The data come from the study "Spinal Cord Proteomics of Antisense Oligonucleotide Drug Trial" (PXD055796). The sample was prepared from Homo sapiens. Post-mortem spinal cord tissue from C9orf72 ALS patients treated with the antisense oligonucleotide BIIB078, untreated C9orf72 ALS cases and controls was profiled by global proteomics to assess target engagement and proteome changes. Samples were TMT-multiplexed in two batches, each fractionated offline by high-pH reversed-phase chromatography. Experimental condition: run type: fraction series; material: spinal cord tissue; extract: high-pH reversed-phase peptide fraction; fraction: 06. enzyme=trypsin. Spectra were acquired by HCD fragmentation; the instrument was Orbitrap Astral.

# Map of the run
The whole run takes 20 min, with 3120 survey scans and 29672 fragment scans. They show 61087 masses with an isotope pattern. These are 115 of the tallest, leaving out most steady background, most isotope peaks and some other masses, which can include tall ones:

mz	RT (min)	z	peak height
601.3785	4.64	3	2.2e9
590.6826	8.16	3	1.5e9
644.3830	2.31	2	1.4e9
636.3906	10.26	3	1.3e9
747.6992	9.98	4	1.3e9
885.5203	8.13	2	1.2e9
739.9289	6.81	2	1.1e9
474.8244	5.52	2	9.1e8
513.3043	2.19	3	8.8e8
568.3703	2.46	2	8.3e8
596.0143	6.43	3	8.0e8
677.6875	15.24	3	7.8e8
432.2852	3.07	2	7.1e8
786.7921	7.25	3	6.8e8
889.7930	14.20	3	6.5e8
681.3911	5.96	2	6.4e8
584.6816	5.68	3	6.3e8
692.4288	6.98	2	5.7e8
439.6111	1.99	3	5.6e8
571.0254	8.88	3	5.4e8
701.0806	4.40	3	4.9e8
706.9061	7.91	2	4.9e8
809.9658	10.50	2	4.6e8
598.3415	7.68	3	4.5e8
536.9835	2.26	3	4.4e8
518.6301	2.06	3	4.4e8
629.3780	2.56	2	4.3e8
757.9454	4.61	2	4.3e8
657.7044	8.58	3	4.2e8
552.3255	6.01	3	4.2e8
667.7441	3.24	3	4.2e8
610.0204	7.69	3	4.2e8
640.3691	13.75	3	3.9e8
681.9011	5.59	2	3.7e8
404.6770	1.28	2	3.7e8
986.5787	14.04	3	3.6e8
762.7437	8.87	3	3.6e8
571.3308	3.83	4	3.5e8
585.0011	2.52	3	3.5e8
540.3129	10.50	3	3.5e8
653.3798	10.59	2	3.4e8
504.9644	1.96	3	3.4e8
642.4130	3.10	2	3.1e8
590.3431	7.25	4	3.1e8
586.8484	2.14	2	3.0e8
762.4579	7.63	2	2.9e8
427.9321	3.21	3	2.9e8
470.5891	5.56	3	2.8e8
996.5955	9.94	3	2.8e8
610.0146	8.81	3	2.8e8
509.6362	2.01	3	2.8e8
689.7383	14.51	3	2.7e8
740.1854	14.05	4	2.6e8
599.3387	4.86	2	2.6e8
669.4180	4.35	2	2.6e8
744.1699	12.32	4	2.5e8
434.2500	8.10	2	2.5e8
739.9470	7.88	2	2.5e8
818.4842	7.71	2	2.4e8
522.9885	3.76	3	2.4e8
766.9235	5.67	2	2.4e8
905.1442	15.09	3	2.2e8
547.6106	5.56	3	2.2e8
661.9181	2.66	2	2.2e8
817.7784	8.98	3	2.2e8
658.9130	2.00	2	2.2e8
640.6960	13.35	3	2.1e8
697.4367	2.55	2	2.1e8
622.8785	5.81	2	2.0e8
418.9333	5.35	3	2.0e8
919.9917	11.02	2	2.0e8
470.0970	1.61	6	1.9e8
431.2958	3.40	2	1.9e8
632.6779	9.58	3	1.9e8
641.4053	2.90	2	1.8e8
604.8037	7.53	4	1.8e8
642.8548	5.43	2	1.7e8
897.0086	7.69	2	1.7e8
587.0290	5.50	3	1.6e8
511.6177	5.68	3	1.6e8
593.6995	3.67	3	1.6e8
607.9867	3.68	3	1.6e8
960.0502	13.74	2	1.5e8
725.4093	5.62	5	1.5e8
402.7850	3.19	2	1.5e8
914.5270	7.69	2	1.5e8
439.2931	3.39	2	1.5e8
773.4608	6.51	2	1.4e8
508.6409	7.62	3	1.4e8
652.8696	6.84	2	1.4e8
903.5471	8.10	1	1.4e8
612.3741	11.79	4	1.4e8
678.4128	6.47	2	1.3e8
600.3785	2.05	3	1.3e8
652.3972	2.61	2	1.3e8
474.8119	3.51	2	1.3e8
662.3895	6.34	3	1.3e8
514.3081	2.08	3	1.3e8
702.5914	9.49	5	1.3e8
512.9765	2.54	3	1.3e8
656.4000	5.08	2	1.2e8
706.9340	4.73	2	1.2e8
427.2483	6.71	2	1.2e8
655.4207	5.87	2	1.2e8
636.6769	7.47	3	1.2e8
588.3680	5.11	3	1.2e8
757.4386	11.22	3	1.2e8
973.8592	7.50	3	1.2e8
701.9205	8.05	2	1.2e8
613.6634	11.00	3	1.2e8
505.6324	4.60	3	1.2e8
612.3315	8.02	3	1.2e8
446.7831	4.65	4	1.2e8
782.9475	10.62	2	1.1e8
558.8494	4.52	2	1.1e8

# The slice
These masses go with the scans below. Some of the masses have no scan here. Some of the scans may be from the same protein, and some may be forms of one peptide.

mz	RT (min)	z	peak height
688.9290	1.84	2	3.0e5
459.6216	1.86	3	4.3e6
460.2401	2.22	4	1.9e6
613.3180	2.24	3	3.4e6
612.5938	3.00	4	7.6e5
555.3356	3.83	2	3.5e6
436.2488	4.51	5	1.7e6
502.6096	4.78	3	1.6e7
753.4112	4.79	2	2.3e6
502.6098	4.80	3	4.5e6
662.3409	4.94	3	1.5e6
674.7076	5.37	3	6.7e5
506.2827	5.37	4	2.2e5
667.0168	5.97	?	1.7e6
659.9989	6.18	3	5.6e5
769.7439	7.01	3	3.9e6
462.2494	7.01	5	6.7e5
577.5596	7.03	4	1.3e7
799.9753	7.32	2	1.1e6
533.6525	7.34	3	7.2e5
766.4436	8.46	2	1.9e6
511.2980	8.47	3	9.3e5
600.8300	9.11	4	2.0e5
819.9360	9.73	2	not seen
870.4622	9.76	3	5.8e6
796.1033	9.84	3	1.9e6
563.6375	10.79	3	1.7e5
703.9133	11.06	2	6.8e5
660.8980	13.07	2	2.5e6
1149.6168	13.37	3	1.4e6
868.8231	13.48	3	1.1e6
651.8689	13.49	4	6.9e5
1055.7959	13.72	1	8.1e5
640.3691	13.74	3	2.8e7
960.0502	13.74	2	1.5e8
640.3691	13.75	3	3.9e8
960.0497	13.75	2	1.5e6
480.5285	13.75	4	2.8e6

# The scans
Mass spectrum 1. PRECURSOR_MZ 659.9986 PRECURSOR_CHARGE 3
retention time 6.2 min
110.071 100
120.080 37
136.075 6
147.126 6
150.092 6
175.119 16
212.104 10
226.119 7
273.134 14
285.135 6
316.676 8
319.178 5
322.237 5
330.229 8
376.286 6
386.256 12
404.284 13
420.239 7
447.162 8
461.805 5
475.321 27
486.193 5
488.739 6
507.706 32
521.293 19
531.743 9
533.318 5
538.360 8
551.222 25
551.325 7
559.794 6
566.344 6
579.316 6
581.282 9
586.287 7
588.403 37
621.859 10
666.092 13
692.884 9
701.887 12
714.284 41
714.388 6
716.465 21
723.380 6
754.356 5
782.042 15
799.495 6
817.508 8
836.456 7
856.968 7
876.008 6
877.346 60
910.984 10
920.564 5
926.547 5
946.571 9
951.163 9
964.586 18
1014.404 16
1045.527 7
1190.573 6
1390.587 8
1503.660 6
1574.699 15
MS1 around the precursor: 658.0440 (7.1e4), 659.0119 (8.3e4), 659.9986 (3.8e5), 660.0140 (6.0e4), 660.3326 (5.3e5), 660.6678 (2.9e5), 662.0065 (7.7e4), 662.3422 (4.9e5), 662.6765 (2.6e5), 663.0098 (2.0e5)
Peaks accounted for: 175.119 y1 | 551.222 y4 | 714.284 y5 | 877.346 y6 | 1014.404 y7 | 507.706 y7++ | 1390.587 y11 | 1503.660 y12 | 1574.699 y13 | 404.284 b1 | 475.321 b2 | 588.403 b3 | 716.465 b5 | 817.508 b6 | 964.586 b7 | 551.325 b8++ | 714.388 b10++ | 447.162 y3-NH3 | 799.495 b6-H2O | 946.571 b7-H2O | 376.286 a1 | 285.135 internal-FH | 110.071 imm. H | 120.080 imm. F | 136.075 imm. Y
What it could be:
1) (+304.21)-VALAGTFHYYSC(+57.02)ER [0.99]
From: Sterol-4-alpha-carboxylate 3-dehydrogenase, decarboxylating (NSDHL, Q15738)

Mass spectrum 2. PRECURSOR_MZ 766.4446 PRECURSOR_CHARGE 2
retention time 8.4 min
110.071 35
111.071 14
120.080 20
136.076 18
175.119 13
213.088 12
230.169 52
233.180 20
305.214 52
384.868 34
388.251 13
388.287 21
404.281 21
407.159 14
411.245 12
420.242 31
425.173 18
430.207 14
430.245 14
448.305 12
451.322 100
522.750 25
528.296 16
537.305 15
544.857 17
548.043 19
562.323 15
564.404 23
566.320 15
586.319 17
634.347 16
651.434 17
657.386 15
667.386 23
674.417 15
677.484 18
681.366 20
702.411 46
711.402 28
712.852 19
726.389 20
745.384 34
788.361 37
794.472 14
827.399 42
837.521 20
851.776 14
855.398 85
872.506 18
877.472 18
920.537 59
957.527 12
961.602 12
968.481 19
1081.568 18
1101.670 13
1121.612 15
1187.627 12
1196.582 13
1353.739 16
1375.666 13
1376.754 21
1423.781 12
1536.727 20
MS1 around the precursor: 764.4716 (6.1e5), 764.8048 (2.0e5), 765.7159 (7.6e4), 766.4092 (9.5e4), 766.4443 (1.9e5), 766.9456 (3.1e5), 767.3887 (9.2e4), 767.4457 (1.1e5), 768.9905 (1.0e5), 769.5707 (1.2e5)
Peaks accounted for: 451.322 y1 | 564.404 y2 | 677.484 y3 | 837.521 y4 | 420.242 b1 | 855.398 b4 | 968.481 b5 | 1081.568 b6 | 827.399 a4 | 120.080 imm. F | 305.214 whole tag
What it could be:
1) (+304.21)-DFQC(+57.02)LIK(+304.21) [0.95]
From: PX domain-containing protein kinase-like protein (PXK, Q7Z7A4)

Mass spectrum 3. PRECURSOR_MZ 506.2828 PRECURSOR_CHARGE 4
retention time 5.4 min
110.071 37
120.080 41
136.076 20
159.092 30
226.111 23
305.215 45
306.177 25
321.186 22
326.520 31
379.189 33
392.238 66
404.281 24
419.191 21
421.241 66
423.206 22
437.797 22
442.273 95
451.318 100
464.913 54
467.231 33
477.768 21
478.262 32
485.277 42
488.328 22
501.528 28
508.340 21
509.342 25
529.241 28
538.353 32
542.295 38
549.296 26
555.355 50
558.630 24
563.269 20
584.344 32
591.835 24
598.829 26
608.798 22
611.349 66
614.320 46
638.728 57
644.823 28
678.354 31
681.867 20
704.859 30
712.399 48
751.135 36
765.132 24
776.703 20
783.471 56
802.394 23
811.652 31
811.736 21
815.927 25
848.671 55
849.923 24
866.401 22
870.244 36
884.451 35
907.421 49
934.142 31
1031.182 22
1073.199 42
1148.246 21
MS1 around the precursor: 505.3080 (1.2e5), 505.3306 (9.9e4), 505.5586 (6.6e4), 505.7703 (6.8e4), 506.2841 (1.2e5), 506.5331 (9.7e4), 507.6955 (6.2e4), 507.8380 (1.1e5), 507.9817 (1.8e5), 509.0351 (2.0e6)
Peaks accounted for: 451.318 y1 | 611.349 y2 | 306.177 y2++ | 712.399 y3 | 442.273 b1 | 555.355 b2 | 783.471 b4 | 392.238 b4++ | 485.277 b5++ | 542.295 b6++ | 591.835 b7++ | 529.241 internal-VEWN | 110.071 imm. H | 159.092 imm. W | 305.215 whole tag
What it could be:
1) (+304.21)-HIVEWNVQTC(+57.02)K(+304.21) [0.99]
From: WD repeat-containing protein 43 (WDR43, Q15061)

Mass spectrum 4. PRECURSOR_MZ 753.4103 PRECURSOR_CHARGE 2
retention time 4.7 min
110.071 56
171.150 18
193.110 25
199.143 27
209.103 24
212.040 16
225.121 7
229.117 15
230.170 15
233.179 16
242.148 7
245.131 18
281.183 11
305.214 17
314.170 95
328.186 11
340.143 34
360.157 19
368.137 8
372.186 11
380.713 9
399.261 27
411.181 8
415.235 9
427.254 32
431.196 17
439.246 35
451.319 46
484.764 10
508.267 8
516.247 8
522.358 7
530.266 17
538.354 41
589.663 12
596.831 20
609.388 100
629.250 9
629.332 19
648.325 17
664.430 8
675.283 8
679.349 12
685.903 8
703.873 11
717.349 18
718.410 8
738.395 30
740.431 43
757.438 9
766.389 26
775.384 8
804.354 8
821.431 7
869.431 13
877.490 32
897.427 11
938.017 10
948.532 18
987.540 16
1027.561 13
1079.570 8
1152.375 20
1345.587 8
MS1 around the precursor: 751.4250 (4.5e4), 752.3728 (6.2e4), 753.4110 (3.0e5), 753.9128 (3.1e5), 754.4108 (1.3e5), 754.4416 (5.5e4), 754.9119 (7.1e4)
Peaks accounted for: 451.319 y1 | 538.354 y2 | 609.388 y3 | 740.431 y4 | 877.490 y5 | 439.246 y5++ | 948.532 y6 | 1079.570 y7 | 596.831 y8++ | 703.873 y10++ | 199.143 b2 | 314.170 b3 | 427.254 b4 | 629.332 b6 | 766.389 b7 | 897.427 b8 | 171.150 a2 | 399.261 a4 | 738.395 a7 | 869.431 a8 | 209.103 internal-AH | 229.117 internal-DL | 245.131 internal-LM | 328.186 internal-VDL | 340.143 internal-MAH | 360.157 internal-DLM | 411.181 internal-AHMA | 431.196 internal-DLMA | 110.071 imm. H | 305.214 whole tag
What it could be:
1) VVDLMAHMASK(+304.21) [0.99]
From: Glyceraldehyde-3-phosphate dehydrogenase (GAPDH, P04406)

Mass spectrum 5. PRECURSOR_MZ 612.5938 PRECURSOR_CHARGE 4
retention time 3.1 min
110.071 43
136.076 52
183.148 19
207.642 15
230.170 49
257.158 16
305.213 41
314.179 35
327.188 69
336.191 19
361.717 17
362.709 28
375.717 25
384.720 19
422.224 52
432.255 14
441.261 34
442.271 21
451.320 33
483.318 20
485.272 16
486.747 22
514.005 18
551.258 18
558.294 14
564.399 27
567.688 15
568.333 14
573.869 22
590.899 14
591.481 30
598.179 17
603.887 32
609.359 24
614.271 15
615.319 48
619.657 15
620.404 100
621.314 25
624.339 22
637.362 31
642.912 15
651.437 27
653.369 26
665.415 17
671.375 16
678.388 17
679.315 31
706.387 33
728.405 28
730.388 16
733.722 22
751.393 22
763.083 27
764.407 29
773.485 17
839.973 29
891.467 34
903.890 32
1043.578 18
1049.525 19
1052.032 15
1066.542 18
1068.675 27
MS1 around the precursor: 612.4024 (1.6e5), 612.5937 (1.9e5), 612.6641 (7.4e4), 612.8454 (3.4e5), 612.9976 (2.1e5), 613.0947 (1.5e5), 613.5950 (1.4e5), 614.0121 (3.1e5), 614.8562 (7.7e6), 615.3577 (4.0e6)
Peaks accounted for: 451.320 y1 | 564.399 y2 | 651.437 y3 | 1043.578 y6 | 671.375 y12+++ | 706.387 b4 | 422.224 b5++ | 486.747 b6++ | 678.388 a4 | 110.071 imm. H | 136.076 imm. Y | 305.213 whole tag
What it could be:
1) (+304.21)-MGVNHEK(+304.21)YDNSLK(+304.21) [0.99]
From: Glyceraldehyde-3-phosphate dehydrogenase (GAPDH, P04406)

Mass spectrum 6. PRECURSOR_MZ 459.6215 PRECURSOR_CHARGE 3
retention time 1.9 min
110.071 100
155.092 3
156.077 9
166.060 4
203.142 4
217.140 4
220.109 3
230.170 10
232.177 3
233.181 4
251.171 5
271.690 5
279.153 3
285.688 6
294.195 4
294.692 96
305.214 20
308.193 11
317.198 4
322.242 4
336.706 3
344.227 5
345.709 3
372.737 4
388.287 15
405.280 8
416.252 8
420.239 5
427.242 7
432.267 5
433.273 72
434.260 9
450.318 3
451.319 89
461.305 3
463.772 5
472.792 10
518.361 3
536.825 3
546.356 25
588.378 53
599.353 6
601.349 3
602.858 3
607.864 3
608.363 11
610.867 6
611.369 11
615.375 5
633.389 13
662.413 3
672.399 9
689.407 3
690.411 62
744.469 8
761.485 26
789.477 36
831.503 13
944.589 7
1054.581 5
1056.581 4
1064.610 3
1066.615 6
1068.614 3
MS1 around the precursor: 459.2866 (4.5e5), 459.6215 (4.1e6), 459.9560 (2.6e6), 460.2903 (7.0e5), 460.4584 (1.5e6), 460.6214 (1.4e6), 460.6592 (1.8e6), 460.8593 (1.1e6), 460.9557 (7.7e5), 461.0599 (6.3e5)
Peaks accounted for: 451.319 y1 | 588.378 y2 | 294.692 y2++ | 344.227 y3++ | 744.469 y4 | 372.737 y4++ | 831.503 y5 | 416.252 y5++ | 944.589 y6 | 472.792 y6++ | 433.273 b1 | 546.356 b2 | 633.389 b3 | 690.411 b4 | 789.477 b5 | 463.772 b6++ | 615.375 b3-H2O | 672.399 b4-H2O | 405.280 a1 | 518.361 a2 | 662.413 a4 | 761.485 a5 | 110.071 imm. H | 305.214 whole tag
What it could be:
1) (+304.21)-QISGVHK(+304.21) [0.99]
From: Integrin beta-4 (ITGB4, P16144)

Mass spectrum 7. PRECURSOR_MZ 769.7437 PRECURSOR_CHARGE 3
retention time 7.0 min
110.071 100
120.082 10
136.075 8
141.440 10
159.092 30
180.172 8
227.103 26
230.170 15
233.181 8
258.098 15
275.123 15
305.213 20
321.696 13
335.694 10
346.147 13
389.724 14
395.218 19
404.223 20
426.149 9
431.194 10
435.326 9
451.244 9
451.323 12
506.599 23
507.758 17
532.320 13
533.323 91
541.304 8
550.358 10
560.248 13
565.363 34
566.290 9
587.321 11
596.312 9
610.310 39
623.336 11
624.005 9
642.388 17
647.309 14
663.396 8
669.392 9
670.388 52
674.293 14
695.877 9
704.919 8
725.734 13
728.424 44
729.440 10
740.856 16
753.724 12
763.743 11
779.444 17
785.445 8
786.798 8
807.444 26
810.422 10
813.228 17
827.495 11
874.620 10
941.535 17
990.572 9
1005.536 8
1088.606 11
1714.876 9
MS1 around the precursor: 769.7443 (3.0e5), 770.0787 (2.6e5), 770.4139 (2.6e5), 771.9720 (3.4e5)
Peaks accounted for: 451.323 y1 | 565.363 y2 | 728.424 y3 | 827.495 y4 | 941.535 y5 | 1088.606 y6 | 533.323 b2 | 670.388 b3 | 335.694 b3++ | 807.444 b4 | 404.223 b4++ | 610.310 b7++ | 740.856 b9++ | 810.422 y10-H2O++ | 395.218 b4-H2O++ | 642.388 a3 | 779.444 a4 | 763.743 prec-H2O+++ | 227.103 internal-PE | 275.123 internal-HH | 560.248 internal-PEWF | 674.293 internal-PEWFN | 110.071 imm. H | 120.082 imm. F | 136.075 imm. Y | 159.092 imm. W | 305.213 whole tag
What it could be:
1) (+304.21)-LDHHPEWFNVYNK(+304.21) [0.99]
From: Pterin-4-alpha-carbinolamine dehydratase (PCBD1, P61457)

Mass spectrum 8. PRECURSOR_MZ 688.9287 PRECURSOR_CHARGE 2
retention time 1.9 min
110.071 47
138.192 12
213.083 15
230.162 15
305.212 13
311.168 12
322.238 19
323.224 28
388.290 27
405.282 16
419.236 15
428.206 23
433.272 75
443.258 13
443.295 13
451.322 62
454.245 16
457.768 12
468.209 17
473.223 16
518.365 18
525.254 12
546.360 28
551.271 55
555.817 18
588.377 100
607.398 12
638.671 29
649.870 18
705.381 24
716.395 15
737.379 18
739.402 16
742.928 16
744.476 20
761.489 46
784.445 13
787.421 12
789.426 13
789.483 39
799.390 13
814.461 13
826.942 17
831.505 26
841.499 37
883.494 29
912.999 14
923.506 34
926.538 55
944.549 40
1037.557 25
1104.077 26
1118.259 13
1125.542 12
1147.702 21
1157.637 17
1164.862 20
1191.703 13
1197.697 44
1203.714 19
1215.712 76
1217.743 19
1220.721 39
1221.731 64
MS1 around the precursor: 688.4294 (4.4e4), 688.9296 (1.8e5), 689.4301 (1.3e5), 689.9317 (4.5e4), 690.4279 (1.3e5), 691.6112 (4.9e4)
Same neutral mass as scan 6, at another charge and at about the same time. The peaks in common include that scan's b1, b2, b5, y1, y2, y4 and y5.
Peaks accounted for: 451.322 y1 | 588.377 y2 | 744.476 y4 | 831.505 y5 | 433.272 b1 | 546.360 b2 | 789.483 b5 | 926.538 b6 | 405.282 a1 | 518.365 a2 | 761.489 a5 | 110.071 imm. H
What it could be:
1) (+304.21)-QISGVHK(+304.21) [0.90]
From: Integrin beta-4 (ITGB4, P16144)

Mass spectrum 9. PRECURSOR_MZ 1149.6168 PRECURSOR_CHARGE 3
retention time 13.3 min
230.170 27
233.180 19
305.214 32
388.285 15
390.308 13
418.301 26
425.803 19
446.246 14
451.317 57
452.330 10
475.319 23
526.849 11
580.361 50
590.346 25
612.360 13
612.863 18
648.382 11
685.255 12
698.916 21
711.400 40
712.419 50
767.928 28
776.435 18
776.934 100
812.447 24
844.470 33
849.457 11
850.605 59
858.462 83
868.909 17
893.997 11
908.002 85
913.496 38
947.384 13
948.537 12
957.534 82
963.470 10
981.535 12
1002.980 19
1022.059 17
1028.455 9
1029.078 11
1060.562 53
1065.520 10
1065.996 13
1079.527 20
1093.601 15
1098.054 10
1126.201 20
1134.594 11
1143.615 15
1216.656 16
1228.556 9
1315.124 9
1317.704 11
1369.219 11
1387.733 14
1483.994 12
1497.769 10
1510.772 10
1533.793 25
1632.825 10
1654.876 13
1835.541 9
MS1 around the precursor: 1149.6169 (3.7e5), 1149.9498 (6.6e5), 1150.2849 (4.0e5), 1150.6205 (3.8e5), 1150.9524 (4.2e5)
Peaks accounted for: 451.317 y1 | 580.361 y2 | 711.400 y3 | 812.447 y4 | 913.496 y5 | 1060.562 y6 | 1216.656 y8 | 1317.704 y9 | 1533.793 y11 | 1632.825 y12 | 418.301 b1 | 850.605 b2 | 425.803 b2++ | 526.849 b3++ | 612.863 b5++ | 648.382 b6++ | 712.419 b8++ | 776.934 b9++ | 858.462 b10++ | 908.002 b11++ | 957.534 b12++ | 1022.059 b13++ | 1387.733 y10-NH3 | 767.928 b9-H2O++ | 849.457 b10-H2O++ | 948.537 b12-H2O++ | 390.308 a1 | 1143.615 prec-H2O+++ | 305.214 whole tag
What it could be:
1) (+304.21)-IK(+304.21)W(+15.99)GDAGAEYVVESTGVFTTMEK(+304.21) [0.90]
From: Glyceraldehyde-3-phosphate dehydrogenase (GAPDH, P04406)

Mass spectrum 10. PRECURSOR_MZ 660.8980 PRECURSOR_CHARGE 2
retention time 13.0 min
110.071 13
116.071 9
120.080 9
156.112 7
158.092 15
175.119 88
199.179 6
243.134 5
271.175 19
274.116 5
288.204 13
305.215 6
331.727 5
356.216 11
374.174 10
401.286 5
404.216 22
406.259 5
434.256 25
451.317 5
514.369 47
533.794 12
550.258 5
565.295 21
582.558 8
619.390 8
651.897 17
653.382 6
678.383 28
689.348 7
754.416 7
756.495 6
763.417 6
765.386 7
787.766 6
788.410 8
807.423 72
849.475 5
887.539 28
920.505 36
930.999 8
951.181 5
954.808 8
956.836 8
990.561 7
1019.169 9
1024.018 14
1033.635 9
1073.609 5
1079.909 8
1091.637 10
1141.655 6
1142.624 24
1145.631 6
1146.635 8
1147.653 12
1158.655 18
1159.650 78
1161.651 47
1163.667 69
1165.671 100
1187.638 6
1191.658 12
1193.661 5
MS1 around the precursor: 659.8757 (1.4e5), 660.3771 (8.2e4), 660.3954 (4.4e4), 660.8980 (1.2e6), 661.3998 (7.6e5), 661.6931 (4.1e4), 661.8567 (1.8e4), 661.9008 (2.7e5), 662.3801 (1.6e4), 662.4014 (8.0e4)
Peaks accounted for: 175.119 y1 | 288.204 y2 | 401.286 y3 | 514.369 y4 | 756.495 y6 | 887.539 y7 | 434.256 b1 | 565.295 b2 | 678.383 b3 | 807.423 b4 | 920.505 b5 | 158.092 y1-NH3 | 271.175 y2-NH3 | 406.259 a1 | 651.897 prec-H2O++ | 356.216 internal-LEL | 374.174 internal-MLE | 305.215 whole tag
What it could be:
1) (+304.21)-EMLELLIR [0.99]
From: Oligophrenin-1 (OPHN1, O60890)

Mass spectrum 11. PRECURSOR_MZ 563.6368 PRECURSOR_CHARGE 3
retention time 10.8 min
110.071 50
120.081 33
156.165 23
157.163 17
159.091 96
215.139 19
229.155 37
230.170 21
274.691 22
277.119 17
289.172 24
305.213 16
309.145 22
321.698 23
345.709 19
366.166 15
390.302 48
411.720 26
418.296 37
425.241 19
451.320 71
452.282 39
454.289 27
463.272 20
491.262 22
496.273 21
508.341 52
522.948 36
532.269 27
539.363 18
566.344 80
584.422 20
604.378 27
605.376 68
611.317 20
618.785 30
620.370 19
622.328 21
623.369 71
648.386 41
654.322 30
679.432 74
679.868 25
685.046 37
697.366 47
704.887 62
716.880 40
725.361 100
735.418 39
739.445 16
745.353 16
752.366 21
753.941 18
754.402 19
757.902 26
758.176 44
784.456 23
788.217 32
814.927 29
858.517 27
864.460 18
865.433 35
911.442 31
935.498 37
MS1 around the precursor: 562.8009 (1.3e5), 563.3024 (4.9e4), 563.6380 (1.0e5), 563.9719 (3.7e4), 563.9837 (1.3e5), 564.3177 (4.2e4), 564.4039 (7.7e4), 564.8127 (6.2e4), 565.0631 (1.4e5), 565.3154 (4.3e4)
Peaks accounted for: 451.320 y1 | 508.341 y2 | 623.369 y3 | 754.402 y4 | 418.296 b1 | 604.378 b2 | 735.418 b3 | 864.460 b4 | 935.498 b5 | 390.302 a1 | 159.091 imm. W | 305.213 whole tag
What it could be:
1) (+304.21)-LWMEAMDGK(+304.21) [0.99]
From: Oligophrenin-1 (OPHN1, O60890)

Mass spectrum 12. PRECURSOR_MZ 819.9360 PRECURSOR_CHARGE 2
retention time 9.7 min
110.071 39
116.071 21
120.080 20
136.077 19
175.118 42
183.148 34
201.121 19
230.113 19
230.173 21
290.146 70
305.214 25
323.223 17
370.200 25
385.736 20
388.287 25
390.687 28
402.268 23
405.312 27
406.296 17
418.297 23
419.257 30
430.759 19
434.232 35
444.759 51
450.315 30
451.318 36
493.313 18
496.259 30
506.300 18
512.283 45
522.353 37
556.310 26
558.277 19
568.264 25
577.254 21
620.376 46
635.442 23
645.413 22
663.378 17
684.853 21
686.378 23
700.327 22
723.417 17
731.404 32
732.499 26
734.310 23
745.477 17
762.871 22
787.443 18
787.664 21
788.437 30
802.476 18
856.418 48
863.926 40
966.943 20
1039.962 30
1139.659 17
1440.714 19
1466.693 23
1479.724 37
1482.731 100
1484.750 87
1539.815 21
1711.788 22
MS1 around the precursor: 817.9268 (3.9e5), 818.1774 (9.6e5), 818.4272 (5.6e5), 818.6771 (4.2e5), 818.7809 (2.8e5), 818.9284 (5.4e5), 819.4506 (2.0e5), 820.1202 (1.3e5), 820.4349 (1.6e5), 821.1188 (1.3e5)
Peaks accounted for: none
What it could be: unassigned

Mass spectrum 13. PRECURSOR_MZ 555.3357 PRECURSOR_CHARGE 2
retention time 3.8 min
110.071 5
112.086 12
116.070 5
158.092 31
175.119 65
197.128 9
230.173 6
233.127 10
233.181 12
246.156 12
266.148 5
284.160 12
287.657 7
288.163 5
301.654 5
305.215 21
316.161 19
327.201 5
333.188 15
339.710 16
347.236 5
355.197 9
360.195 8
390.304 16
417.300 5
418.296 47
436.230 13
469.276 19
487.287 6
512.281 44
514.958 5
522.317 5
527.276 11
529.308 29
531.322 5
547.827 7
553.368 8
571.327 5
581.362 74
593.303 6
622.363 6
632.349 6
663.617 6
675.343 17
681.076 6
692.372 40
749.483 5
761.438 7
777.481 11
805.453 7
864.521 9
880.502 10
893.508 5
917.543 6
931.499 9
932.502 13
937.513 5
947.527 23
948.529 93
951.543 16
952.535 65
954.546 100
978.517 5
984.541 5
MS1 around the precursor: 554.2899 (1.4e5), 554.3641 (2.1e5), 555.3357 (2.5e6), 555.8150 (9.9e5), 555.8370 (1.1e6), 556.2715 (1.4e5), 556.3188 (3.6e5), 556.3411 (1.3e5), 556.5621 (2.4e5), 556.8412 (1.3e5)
Peaks accounted for: 175.119 y1 | 246.156 y2 | 333.188 y3 | 529.308 y5 | 692.372 y6 | 418.296 b1 | 581.362 b2 | 777.481 b4 | 864.521 b5 | 158.092 y1-NH3 | 316.161 y3-NH3 | 512.281 y5-NH3 | 675.343 y6-NH3 | 917.543 b6-H2O | 390.304 a1 | 553.368 a2 | 749.483 a4 | 197.128 internal-PV | 266.148 internal-PVS-H2O | 284.160 internal-PVS | 355.197 internal-PVSA | 112.086 imm. R-NH3 | 305.215 whole tag
What it could be:
1) (+304.21)-LYPVSAR [0.95]
From: V-type proton ATPase subunit S1 (ATP6AP1, Q15904)

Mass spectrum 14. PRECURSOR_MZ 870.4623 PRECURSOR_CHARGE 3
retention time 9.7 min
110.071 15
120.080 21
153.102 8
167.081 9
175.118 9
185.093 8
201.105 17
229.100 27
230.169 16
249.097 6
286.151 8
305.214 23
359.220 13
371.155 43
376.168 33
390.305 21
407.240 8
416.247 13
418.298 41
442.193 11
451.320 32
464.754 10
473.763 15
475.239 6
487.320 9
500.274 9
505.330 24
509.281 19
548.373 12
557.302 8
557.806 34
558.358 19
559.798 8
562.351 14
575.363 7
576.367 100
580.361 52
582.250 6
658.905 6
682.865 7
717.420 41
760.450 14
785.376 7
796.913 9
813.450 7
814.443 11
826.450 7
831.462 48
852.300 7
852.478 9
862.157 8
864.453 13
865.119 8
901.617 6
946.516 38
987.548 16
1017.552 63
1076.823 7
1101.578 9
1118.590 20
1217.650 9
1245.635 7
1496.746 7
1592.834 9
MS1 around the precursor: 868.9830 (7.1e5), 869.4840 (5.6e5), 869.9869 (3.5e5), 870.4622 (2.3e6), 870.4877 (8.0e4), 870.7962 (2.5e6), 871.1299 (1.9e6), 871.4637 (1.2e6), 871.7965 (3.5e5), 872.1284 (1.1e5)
Peaks accounted for: 451.320 y1 | 580.361 y2 | 717.420 y3 | 831.462 y4 | 987.548 y6 | 1118.590 y7 | 559.798 y7++ | 1217.650 y8 | 682.865 y9++ | 1592.834 y11 | 796.913 y11++ | 418.298 b1 | 505.330 b2 | 576.367 b3 | 760.450 b5 | 946.516 b7 | 1017.552 b8 | 1245.635 b10 | 562.351 y2-H2O | 813.450 y4-H2O | 814.443 y4-NH3 | 1101.578 y7-NH3 | 487.320 b2-H2O | 558.358 b3-H2O | 390.305 a1 | 548.373 a3 | 864.453 prec-H2O+++ | 167.081 internal-PS-H2O | 185.093 internal-PS | 201.105 internal-PM-CO | 229.100 internal-PM | 371.155 internal-PSAD | 376.168 internal-PMF | 442.193 internal-PSADA | 475.239 internal-PMFV | 110.071 imm. H | 120.080 imm. F | 305.214 whole tag
What it could be:
1) (+304.21)-ISAPSADAPMFVMGVNHEK(+304.21) [0.99]
From: Glyceraldehyde-3-phosphate dehydrogenase (GAPDH, P04406)

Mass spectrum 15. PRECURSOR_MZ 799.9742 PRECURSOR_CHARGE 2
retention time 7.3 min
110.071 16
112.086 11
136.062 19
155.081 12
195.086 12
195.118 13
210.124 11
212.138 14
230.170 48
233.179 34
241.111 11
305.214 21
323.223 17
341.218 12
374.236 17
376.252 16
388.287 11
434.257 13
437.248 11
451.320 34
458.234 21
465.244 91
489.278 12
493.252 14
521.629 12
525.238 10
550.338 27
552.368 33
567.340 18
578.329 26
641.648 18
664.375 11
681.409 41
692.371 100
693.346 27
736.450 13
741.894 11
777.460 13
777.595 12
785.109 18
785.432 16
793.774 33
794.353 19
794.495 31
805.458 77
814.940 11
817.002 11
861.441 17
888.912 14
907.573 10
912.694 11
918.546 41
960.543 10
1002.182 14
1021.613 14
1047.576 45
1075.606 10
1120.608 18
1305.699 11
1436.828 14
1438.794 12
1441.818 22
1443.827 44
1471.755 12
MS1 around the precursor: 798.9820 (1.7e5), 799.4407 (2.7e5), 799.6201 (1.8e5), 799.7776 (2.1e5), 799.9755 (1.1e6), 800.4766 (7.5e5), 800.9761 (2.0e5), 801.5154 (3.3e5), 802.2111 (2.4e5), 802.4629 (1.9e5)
Peaks accounted for: 451.320 y1 | 552.368 y2 | 681.409 y3 | 794.495 y4 | 907.573 y5 | 1021.613 y6 | 465.244 b1 | 578.329 b2 | 692.371 b3 | 805.458 b4 | 918.546 b5 | 1047.576 b6 | 777.460 y4-NH3 | 437.248 a1 | 550.338 a2 | 664.375 a3 | 341.218 internal-INI | 305.214 whole tag
What it could be:
1) (+304.21)-C(+57.02)INIIETK(+304.21) [0.99]
From: Oligophrenin-1 (OPHN1, O60890)

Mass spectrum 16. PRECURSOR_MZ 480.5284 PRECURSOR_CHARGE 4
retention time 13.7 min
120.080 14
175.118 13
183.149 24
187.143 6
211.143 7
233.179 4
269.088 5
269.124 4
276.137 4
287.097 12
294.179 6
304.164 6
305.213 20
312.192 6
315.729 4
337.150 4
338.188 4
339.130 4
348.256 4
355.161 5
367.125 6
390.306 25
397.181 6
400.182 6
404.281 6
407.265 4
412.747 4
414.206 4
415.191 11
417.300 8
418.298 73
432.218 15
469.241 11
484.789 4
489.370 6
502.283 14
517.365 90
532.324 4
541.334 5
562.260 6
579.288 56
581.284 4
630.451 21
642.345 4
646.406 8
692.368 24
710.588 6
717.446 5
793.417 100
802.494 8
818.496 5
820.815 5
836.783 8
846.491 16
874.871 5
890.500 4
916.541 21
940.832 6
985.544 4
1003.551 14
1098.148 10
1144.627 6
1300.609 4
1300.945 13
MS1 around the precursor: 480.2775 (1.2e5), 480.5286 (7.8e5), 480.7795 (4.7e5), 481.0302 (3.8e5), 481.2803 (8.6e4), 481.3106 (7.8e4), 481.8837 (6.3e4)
Peaks accounted for: 175.118 y1 | 304.164 y2 | 432.218 y3 | 579.288 y4 | 692.368 y5 | 793.417 y6 | 1003.551 y8 | 502.283 y8++ | 418.298 b1 | 517.365 b2 | 630.451 b3 | 802.494 b5 | 916.541 b6 | 414.206 y3-H2O | 415.191 y3-NH3 | 562.260 y4-NH3 | 985.544 y8-H2O | 390.306 a1 | 489.370 a2 | 183.149 internal-PI-CO | 211.143 internal-PI | 269.124 internal-GNP | 287.097 internal-N(+0.98)GN | 294.179 internal-PIT-H2O | 312.192 internal-PIT | 400.182 internal-IN(+0.98)GN | 120.080 imm. F | 305.213 whole tag
What it could be:
1) (+304.21)-LVIN(+0.98)GNPITIFQER [0.95]
From: Glyceraldehyde-3-phosphate dehydrogenase (GAPDH, P04406)

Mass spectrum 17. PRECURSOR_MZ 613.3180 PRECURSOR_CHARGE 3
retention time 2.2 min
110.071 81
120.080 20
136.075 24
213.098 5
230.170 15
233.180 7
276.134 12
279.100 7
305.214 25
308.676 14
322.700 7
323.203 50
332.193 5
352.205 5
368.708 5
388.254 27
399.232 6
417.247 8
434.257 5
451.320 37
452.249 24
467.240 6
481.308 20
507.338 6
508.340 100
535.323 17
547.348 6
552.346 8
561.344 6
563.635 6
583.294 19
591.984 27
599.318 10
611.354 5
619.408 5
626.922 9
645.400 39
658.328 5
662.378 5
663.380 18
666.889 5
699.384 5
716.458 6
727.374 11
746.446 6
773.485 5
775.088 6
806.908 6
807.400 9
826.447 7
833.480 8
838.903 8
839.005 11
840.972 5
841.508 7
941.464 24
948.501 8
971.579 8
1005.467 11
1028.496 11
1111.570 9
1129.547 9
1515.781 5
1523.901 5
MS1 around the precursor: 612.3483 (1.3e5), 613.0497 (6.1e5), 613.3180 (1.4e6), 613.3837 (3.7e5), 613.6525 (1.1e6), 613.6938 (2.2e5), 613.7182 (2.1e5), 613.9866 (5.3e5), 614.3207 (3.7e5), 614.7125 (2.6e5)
Peaks accounted for: 451.320 y1 | 508.340 y2 | 645.400 y3 | 323.203 y3++ | 746.446 y4 | 833.480 y5 | 417.247 y5++ | 948.501 y6 | 1111.570 y7 | 452.249 b1 | 599.318 b2 | 727.374 b3 | 1005.467 b5 | 535.323 b2-CH4SO | 663.380 b3-CH4SO | 941.464 b5-CH4SO | 1028.496 b6-CH4SO | 1129.547 b7-CH4SO | 699.384 a3 | 591.984 prec-CH4SO+++ | 276.134 internal-FQ | 279.100 internal-YD | 110.071 imm. H | 120.080 imm. F | 136.075 imm. Y | 305.214 whole tag
What it could be:
1) (+304.21)-M(+15.99)FQYDSTHGK(+304.21) [0.99]
From: Glyceraldehyde-3-phosphate dehydrogenase (GAPDH, P04406)

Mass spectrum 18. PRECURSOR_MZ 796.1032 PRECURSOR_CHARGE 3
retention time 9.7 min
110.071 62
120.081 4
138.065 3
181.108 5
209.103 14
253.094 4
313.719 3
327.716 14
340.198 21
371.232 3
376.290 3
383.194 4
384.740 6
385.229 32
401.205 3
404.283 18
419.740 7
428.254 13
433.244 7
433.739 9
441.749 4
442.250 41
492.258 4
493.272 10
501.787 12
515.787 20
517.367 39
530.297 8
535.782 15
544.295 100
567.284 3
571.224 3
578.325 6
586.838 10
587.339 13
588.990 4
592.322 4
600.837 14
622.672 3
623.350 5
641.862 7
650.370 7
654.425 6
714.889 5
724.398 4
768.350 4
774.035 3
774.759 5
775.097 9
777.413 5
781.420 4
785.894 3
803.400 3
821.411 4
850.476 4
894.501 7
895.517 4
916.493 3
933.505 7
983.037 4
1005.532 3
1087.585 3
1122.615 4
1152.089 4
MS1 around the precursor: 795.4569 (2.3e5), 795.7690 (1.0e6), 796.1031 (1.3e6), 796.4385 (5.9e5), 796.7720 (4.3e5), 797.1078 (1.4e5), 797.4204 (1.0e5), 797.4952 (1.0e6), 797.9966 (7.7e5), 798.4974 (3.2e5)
Peaks accounted for: 340.198 y3 | 404.283 b1 | 517.367 b2 | 654.425 b3 | 327.716 b3++ | 385.229 b4++ | 442.250 b5++ | 515.787 b6++ | 1087.585 b7 | 544.295 b7++ | 600.837 b8++ | 650.370 b9++ | 714.889 b10++ | 623.350 y6-H2O | 724.398 y7-CH4SO | 894.501 y9-CH4SO | 1122.615 y11-CH4SO | 433.244 b5-H2O++ | 433.739 b5-NH3++ | 535.782 b7-NH3++ | 592.322 b8-NH3++ | 641.862 b9-NH3++ | 376.290 a1 | 774.759 prec-CH4SO+++ | 181.108 internal-HA-CO | 209.103 internal-HA | 253.094 internal-HD | 110.071 imm. H | 120.081 imm. F | 775.097 prec-CH4SO+++ isotope
What it could be:
1) (+304.21)-VIHDNFGIVEGLM(+15.99)TTVHAI [0.90]
From: Glyceraldehyde-3-phosphate dehydrogenase (GAPDH, P04406)

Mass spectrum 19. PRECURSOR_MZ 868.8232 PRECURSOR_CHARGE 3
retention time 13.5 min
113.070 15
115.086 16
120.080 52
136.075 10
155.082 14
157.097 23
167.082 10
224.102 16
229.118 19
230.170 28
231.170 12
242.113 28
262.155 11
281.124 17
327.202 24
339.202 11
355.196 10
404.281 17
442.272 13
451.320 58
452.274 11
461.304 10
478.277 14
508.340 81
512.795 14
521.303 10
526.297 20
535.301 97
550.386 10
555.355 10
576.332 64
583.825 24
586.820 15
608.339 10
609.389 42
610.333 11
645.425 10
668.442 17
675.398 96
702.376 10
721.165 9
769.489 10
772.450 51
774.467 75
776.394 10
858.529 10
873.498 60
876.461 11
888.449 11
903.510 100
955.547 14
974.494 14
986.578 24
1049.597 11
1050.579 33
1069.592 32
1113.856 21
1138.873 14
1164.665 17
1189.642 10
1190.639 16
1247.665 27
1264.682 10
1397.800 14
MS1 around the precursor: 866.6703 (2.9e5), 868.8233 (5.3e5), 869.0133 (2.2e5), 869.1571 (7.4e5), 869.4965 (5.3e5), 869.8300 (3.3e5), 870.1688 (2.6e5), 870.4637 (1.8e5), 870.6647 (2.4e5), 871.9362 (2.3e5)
Peaks accounted for: 451.320 y1 | 508.340 y2 | 609.389 y3 | 772.450 y4 | 873.498 y5 | 986.578 y6 | 1397.800 y11 | 404.281 b1 | 461.304 b2 | 576.332 b3 | 675.398 b4 | 774.467 b5 | 903.510 b6 | 1050.579 b7 | 1189.642 b8-NH3 | 155.082 internal-GP | 224.102 internal-GPS-H2O | 229.118 internal-VE | 242.113 internal-GPS | 355.196 internal-PSGL | 120.080 imm. F | 136.075 imm. Y | 1190.639 b8-NH3 isotope
What it could be:
1) (+304.21)-VGDVVEFRGPSGLLTYTGK(+304.21) at M+1 [0.90]
From: NADH-cytochrome b5 reductase 1 (CYB5R1, Q9UHQ9)

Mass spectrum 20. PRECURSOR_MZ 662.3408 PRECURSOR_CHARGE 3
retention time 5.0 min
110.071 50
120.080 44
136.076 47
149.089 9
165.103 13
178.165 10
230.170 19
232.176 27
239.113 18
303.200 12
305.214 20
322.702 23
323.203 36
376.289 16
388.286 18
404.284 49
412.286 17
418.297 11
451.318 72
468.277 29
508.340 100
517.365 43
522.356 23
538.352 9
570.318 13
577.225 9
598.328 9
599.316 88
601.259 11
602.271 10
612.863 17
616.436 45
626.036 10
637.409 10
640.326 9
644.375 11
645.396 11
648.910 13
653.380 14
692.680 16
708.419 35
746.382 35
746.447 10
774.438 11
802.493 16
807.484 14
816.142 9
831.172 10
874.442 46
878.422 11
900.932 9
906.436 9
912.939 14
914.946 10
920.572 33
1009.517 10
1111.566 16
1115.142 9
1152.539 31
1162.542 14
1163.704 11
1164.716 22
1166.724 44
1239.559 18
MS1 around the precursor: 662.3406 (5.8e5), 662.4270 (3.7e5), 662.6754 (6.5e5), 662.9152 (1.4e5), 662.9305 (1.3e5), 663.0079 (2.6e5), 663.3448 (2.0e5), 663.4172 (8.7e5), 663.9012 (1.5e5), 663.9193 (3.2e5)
Compared with scan 17, this peptide measures about 147.07 Da heavier. Shared peaks include that scan's y1, y2, y3, y3++, y4 and y7. Shifted by that mass: scan 17's b1 to 599.316 (b2 here), b2 to 746.382 (b3 here), b3 to 874.442 (b4 here), b5 to 1152.539 (b6 here).
Peaks accounted for: 451.318 y1 | 508.340 y2 | 645.396 y3 | 323.203 y3++ | 746.447 y4 | 1111.566 y7 | 468.277 b1 | 599.316 b2 | 746.382 b3 | 874.442 b4 | 1152.539 b6 | 1239.559 b7 | 239.113 internal-TH | 110.071 imm. H | 120.080 imm. F | 136.076 imm. Y | 305.214 whole tag
What it could be:
1) (+304.21)-YMFQYDSTHGK(+304.21) [0.99]
From: Glyceraldehyde-3-phosphate dehydrogenase (GAPDH, P04406)

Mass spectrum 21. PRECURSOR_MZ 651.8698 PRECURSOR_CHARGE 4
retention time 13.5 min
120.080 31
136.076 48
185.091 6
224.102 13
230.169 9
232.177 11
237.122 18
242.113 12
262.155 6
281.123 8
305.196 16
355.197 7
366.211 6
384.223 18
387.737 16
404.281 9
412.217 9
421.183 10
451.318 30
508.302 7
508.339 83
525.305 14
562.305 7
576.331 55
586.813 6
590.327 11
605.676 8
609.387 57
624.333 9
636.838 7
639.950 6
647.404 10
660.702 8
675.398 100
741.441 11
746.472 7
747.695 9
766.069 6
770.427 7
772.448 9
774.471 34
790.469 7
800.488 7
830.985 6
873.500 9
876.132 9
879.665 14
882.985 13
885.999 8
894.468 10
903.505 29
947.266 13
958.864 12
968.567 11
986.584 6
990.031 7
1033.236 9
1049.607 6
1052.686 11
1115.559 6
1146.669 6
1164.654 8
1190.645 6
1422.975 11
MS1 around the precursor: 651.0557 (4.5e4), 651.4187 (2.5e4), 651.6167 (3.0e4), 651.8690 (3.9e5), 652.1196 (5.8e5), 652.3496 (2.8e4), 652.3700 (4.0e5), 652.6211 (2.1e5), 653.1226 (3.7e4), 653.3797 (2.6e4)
Peaks accounted for: 451.318 y1 | 508.339 y2 | 609.387 y3 | 305.196 y3++ | 772.448 y4 | 873.500 y5 | 986.584 y6 | 404.281 b1 | 576.331 b3 | 675.398 b4 | 774.471 b5 | 903.505 b6 | 968.567 y6-H2O | 647.404 a4 | 746.472 a5 | 185.091 internal-PS | 224.102 internal-GPS-H2O | 242.113 internal-GPS | 355.197 internal-PSGL | 120.080 imm. F | 136.076 imm. Y
What it could be:
1) (+304.21)-VGDVVEFRGPSGLLTYTGK(+304.21) at M+1 [0.90]
From: NADH-cytochrome b5 reductase 1 (CYB5R1, Q9UHQ9)

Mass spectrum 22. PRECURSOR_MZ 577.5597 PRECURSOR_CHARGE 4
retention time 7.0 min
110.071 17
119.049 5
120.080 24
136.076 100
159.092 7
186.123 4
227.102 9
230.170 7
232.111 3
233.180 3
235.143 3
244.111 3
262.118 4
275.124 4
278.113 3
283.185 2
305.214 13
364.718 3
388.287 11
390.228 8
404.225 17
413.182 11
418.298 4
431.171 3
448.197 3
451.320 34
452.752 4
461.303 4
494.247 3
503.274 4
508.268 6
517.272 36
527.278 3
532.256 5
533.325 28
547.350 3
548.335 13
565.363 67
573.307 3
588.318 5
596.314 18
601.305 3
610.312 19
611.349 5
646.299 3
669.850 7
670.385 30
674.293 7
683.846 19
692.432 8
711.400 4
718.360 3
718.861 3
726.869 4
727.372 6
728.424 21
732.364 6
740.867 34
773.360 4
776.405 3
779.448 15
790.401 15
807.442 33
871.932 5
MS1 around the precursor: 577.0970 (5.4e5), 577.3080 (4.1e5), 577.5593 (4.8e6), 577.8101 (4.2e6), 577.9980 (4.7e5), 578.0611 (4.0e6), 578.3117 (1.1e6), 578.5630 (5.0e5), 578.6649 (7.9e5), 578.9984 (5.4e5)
The same neutral mass as scan 7, in a different charge state and at about the same time. Shared peaks include that scan's b3, b4, b4++, b7++, b9++, y1, y2 and y3.
Peaks accounted for: 451.320 y1 | 565.363 y2 | 283.185 y2++ | 728.424 y3 | 364.718 y3++ | 418.298 b1 | 533.325 b2 | 670.385 b3 | 807.442 b4 | 404.225 b4++ | 452.752 b5++ | 517.272 b6++ | 610.312 b7++ | 683.846 b8++ | 740.867 b9++ | 494.247 b9+++ | 790.401 b10++ | 871.932 b11++ | 547.350 y2-H2O | 548.335 y2-NH3 | 711.400 y3-NH3 | 508.268 b6-H2O++ | 601.305 b7-H2O++ | 779.448 a4 | 573.307 prec-NH3++++ | 227.102 internal-PE | 262.118 internal-FN | 275.124 internal-HH | 278.113 internal-YN | 413.182 internal-PEW | 448.197 internal-WFN | 674.293 internal-PEWFN | 773.360 internal-PEWFNV | 110.071 imm. H | 120.080 imm. F | 136.076 imm. Y | 159.092 imm. W | 305.214 whole tag
What it could be:
1) (+304.21)-LDHHPEWFNVYNK(+304.21) [0.99]
From: Pterin-4-alpha-carbinolamine dehydratase (PCBD1, P61457)

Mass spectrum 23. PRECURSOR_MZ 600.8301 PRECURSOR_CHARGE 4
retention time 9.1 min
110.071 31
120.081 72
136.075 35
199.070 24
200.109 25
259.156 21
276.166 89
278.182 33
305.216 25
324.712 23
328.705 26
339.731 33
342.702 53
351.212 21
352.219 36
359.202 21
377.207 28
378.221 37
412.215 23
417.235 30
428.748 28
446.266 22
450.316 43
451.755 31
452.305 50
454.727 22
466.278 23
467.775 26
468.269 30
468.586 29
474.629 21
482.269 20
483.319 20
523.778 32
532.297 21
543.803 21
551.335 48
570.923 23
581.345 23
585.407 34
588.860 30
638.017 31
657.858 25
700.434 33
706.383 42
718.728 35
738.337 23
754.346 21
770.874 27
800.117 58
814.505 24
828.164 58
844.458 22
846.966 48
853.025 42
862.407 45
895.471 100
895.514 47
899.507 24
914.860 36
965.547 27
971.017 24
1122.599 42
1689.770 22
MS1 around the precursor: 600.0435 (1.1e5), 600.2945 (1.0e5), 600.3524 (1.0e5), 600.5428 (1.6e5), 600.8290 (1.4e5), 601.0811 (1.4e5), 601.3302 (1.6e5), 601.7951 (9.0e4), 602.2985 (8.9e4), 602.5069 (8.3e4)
Peaks accounted for: 585.407 y5 | 700.434 y6 | 965.547 y8 | 657.858 y11++ | 706.383 y12++ | 278.182 b2++ | 342.702 b3++ | 378.221 b4++ | 451.755 b5++ | 543.803 b7++ | 110.071 imm. H | 120.081 imm. F | 136.075 imm. Y | 305.216 whole tag
What it could be:
1) (+304.21)-LHEAFSPVSYQHDLALLR [0.99]
From: Coagulation factor XII (F12, P00748)

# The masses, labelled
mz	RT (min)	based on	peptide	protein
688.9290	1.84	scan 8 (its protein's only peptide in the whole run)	(+304.21)-QISGVHK(+304.21)	ITGB4 (rests on one peptide)
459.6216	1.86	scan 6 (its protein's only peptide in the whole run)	(+304.21)-QISGVHK(+304.21)	ITGB4 (rests on one peptide)
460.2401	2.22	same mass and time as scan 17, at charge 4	(+304.21)-M(+15.99)FQYDSTHGK(+304.21)	GAPDH
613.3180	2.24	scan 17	(+304.21)-M(+15.99)FQYDSTHGK(+304.21)	GAPDH
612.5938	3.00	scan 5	(+304.21)-MGVNHEK(+304.21)YDNSLK(+304.21)	GAPDH
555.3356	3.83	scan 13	(+304.21)-LYPVSAR	ATP6AP1
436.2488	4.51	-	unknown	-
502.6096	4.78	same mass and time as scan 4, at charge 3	VVDLMAHMASK(+304.21)	GAPDH
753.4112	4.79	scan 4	VVDLMAHMASK(+304.21)	GAPDH
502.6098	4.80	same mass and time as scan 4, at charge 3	VVDLMAHMASK(+304.21)	GAPDH
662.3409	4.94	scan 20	(+304.21)-YMFQYDSTHGK(+304.21)	GAPDH
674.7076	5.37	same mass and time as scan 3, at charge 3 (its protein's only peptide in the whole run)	(+304.21)-HIVEWNVQTC(+57.02)K(+304.21)	WDR43 (rests on one peptide)
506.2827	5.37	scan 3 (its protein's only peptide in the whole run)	(+304.21)-HIVEWNVQTC(+57.02)K(+304.21)	WDR43 (rests on one peptide)
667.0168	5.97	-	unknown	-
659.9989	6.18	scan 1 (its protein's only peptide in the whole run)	(+304.21)-VALAGTFHYYSC(+57.02)ER	NSDHL (rests on one peptide)
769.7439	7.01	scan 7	(+304.21)-LDHHPEWFNVYNK(+304.21)	PCBD1
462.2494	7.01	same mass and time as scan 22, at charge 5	(+304.21)-LDHHPEWFNVYNK(+304.21)	PCBD1
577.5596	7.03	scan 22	(+304.21)-LDHHPEWFNVYNK(+304.21)	PCBD1
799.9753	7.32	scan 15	(+304.21)-C(+57.02)INIIETK(+304.21)	OPHN1
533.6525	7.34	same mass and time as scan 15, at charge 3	(+304.21)-C(+57.02)INIIETK(+304.21)	OPHN1
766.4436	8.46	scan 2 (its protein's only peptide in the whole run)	(+304.21)-DFQC(+57.02)LIK(+304.21)	PXK (rests on one peptide)
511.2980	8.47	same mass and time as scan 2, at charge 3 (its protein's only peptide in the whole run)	(+304.21)-DFQC(+57.02)LIK(+304.21)	PXK (rests on one peptide)
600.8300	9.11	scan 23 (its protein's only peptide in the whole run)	(+304.21)-LHEAFSPVSYQHDLALLR	F12 (rests on one peptide)
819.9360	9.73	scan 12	unknown	-
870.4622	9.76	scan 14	(+304.21)-ISAPSADAPMFVMGVNHEK(+304.21)	GAPDH
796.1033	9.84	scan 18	(+304.21)-VIHDNFGIVEGLM(+15.99)TTVHAI	GAPDH
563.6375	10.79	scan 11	(+304.21)-LWMEAMDGK(+304.21)	OPHN1
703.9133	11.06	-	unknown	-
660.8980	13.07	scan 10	(+304.21)-EMLELLIR	OPHN1
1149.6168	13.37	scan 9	(+304.21)-IK(+304.21)W(+15.99)GDAGAEYVVESTGVFTTMEK(+304.21)	GAPDH
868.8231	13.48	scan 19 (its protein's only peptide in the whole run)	(+304.21)-VGDVVEFRGPSGLLTYTGK(+304.21) at M+1	CYB5R1 (rests on one peptide)
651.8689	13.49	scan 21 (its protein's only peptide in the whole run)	(+304.21)-VGDVVEFRGPSGLLTYTGK(+304.21) at M+1	CYB5R1 (rests on one peptide)
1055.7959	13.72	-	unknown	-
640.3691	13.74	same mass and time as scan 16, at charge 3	(+304.21)-LVIN(+0.98)GNPITIFQER	GAPDH
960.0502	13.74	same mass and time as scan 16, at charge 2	(+304.21)-LVIN(+0.98)GNPITIFQER	GAPDH
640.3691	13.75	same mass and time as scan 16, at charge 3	(+304.21)-LVIN(+0.98)GNPITIFQER	GAPDH
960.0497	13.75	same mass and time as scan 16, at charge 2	(+304.21)-LVIN(+0.98)GNPITIFQER	GAPDH
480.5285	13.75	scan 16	(+304.21)-LVIN(+0.98)GNPITIFQER	GAPDH

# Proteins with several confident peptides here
- Scans 4, 5, 9, 14, 16, 17, 18 and 20: 8 peptides of Glyceraldehyde-3-phosphate dehydrogenase (GAPDH, P04406). These scans cover residues 45-55, 67-80, 85-107, 121-145, 163-181 and 324-334 of its 335 residues.
- Scans 10, 11 and 15: 3 peptides of Oligophrenin-1 (OPHN1, O60890). These scans cover residues 358-366, 393-400 and 498-505 of its 802 residues.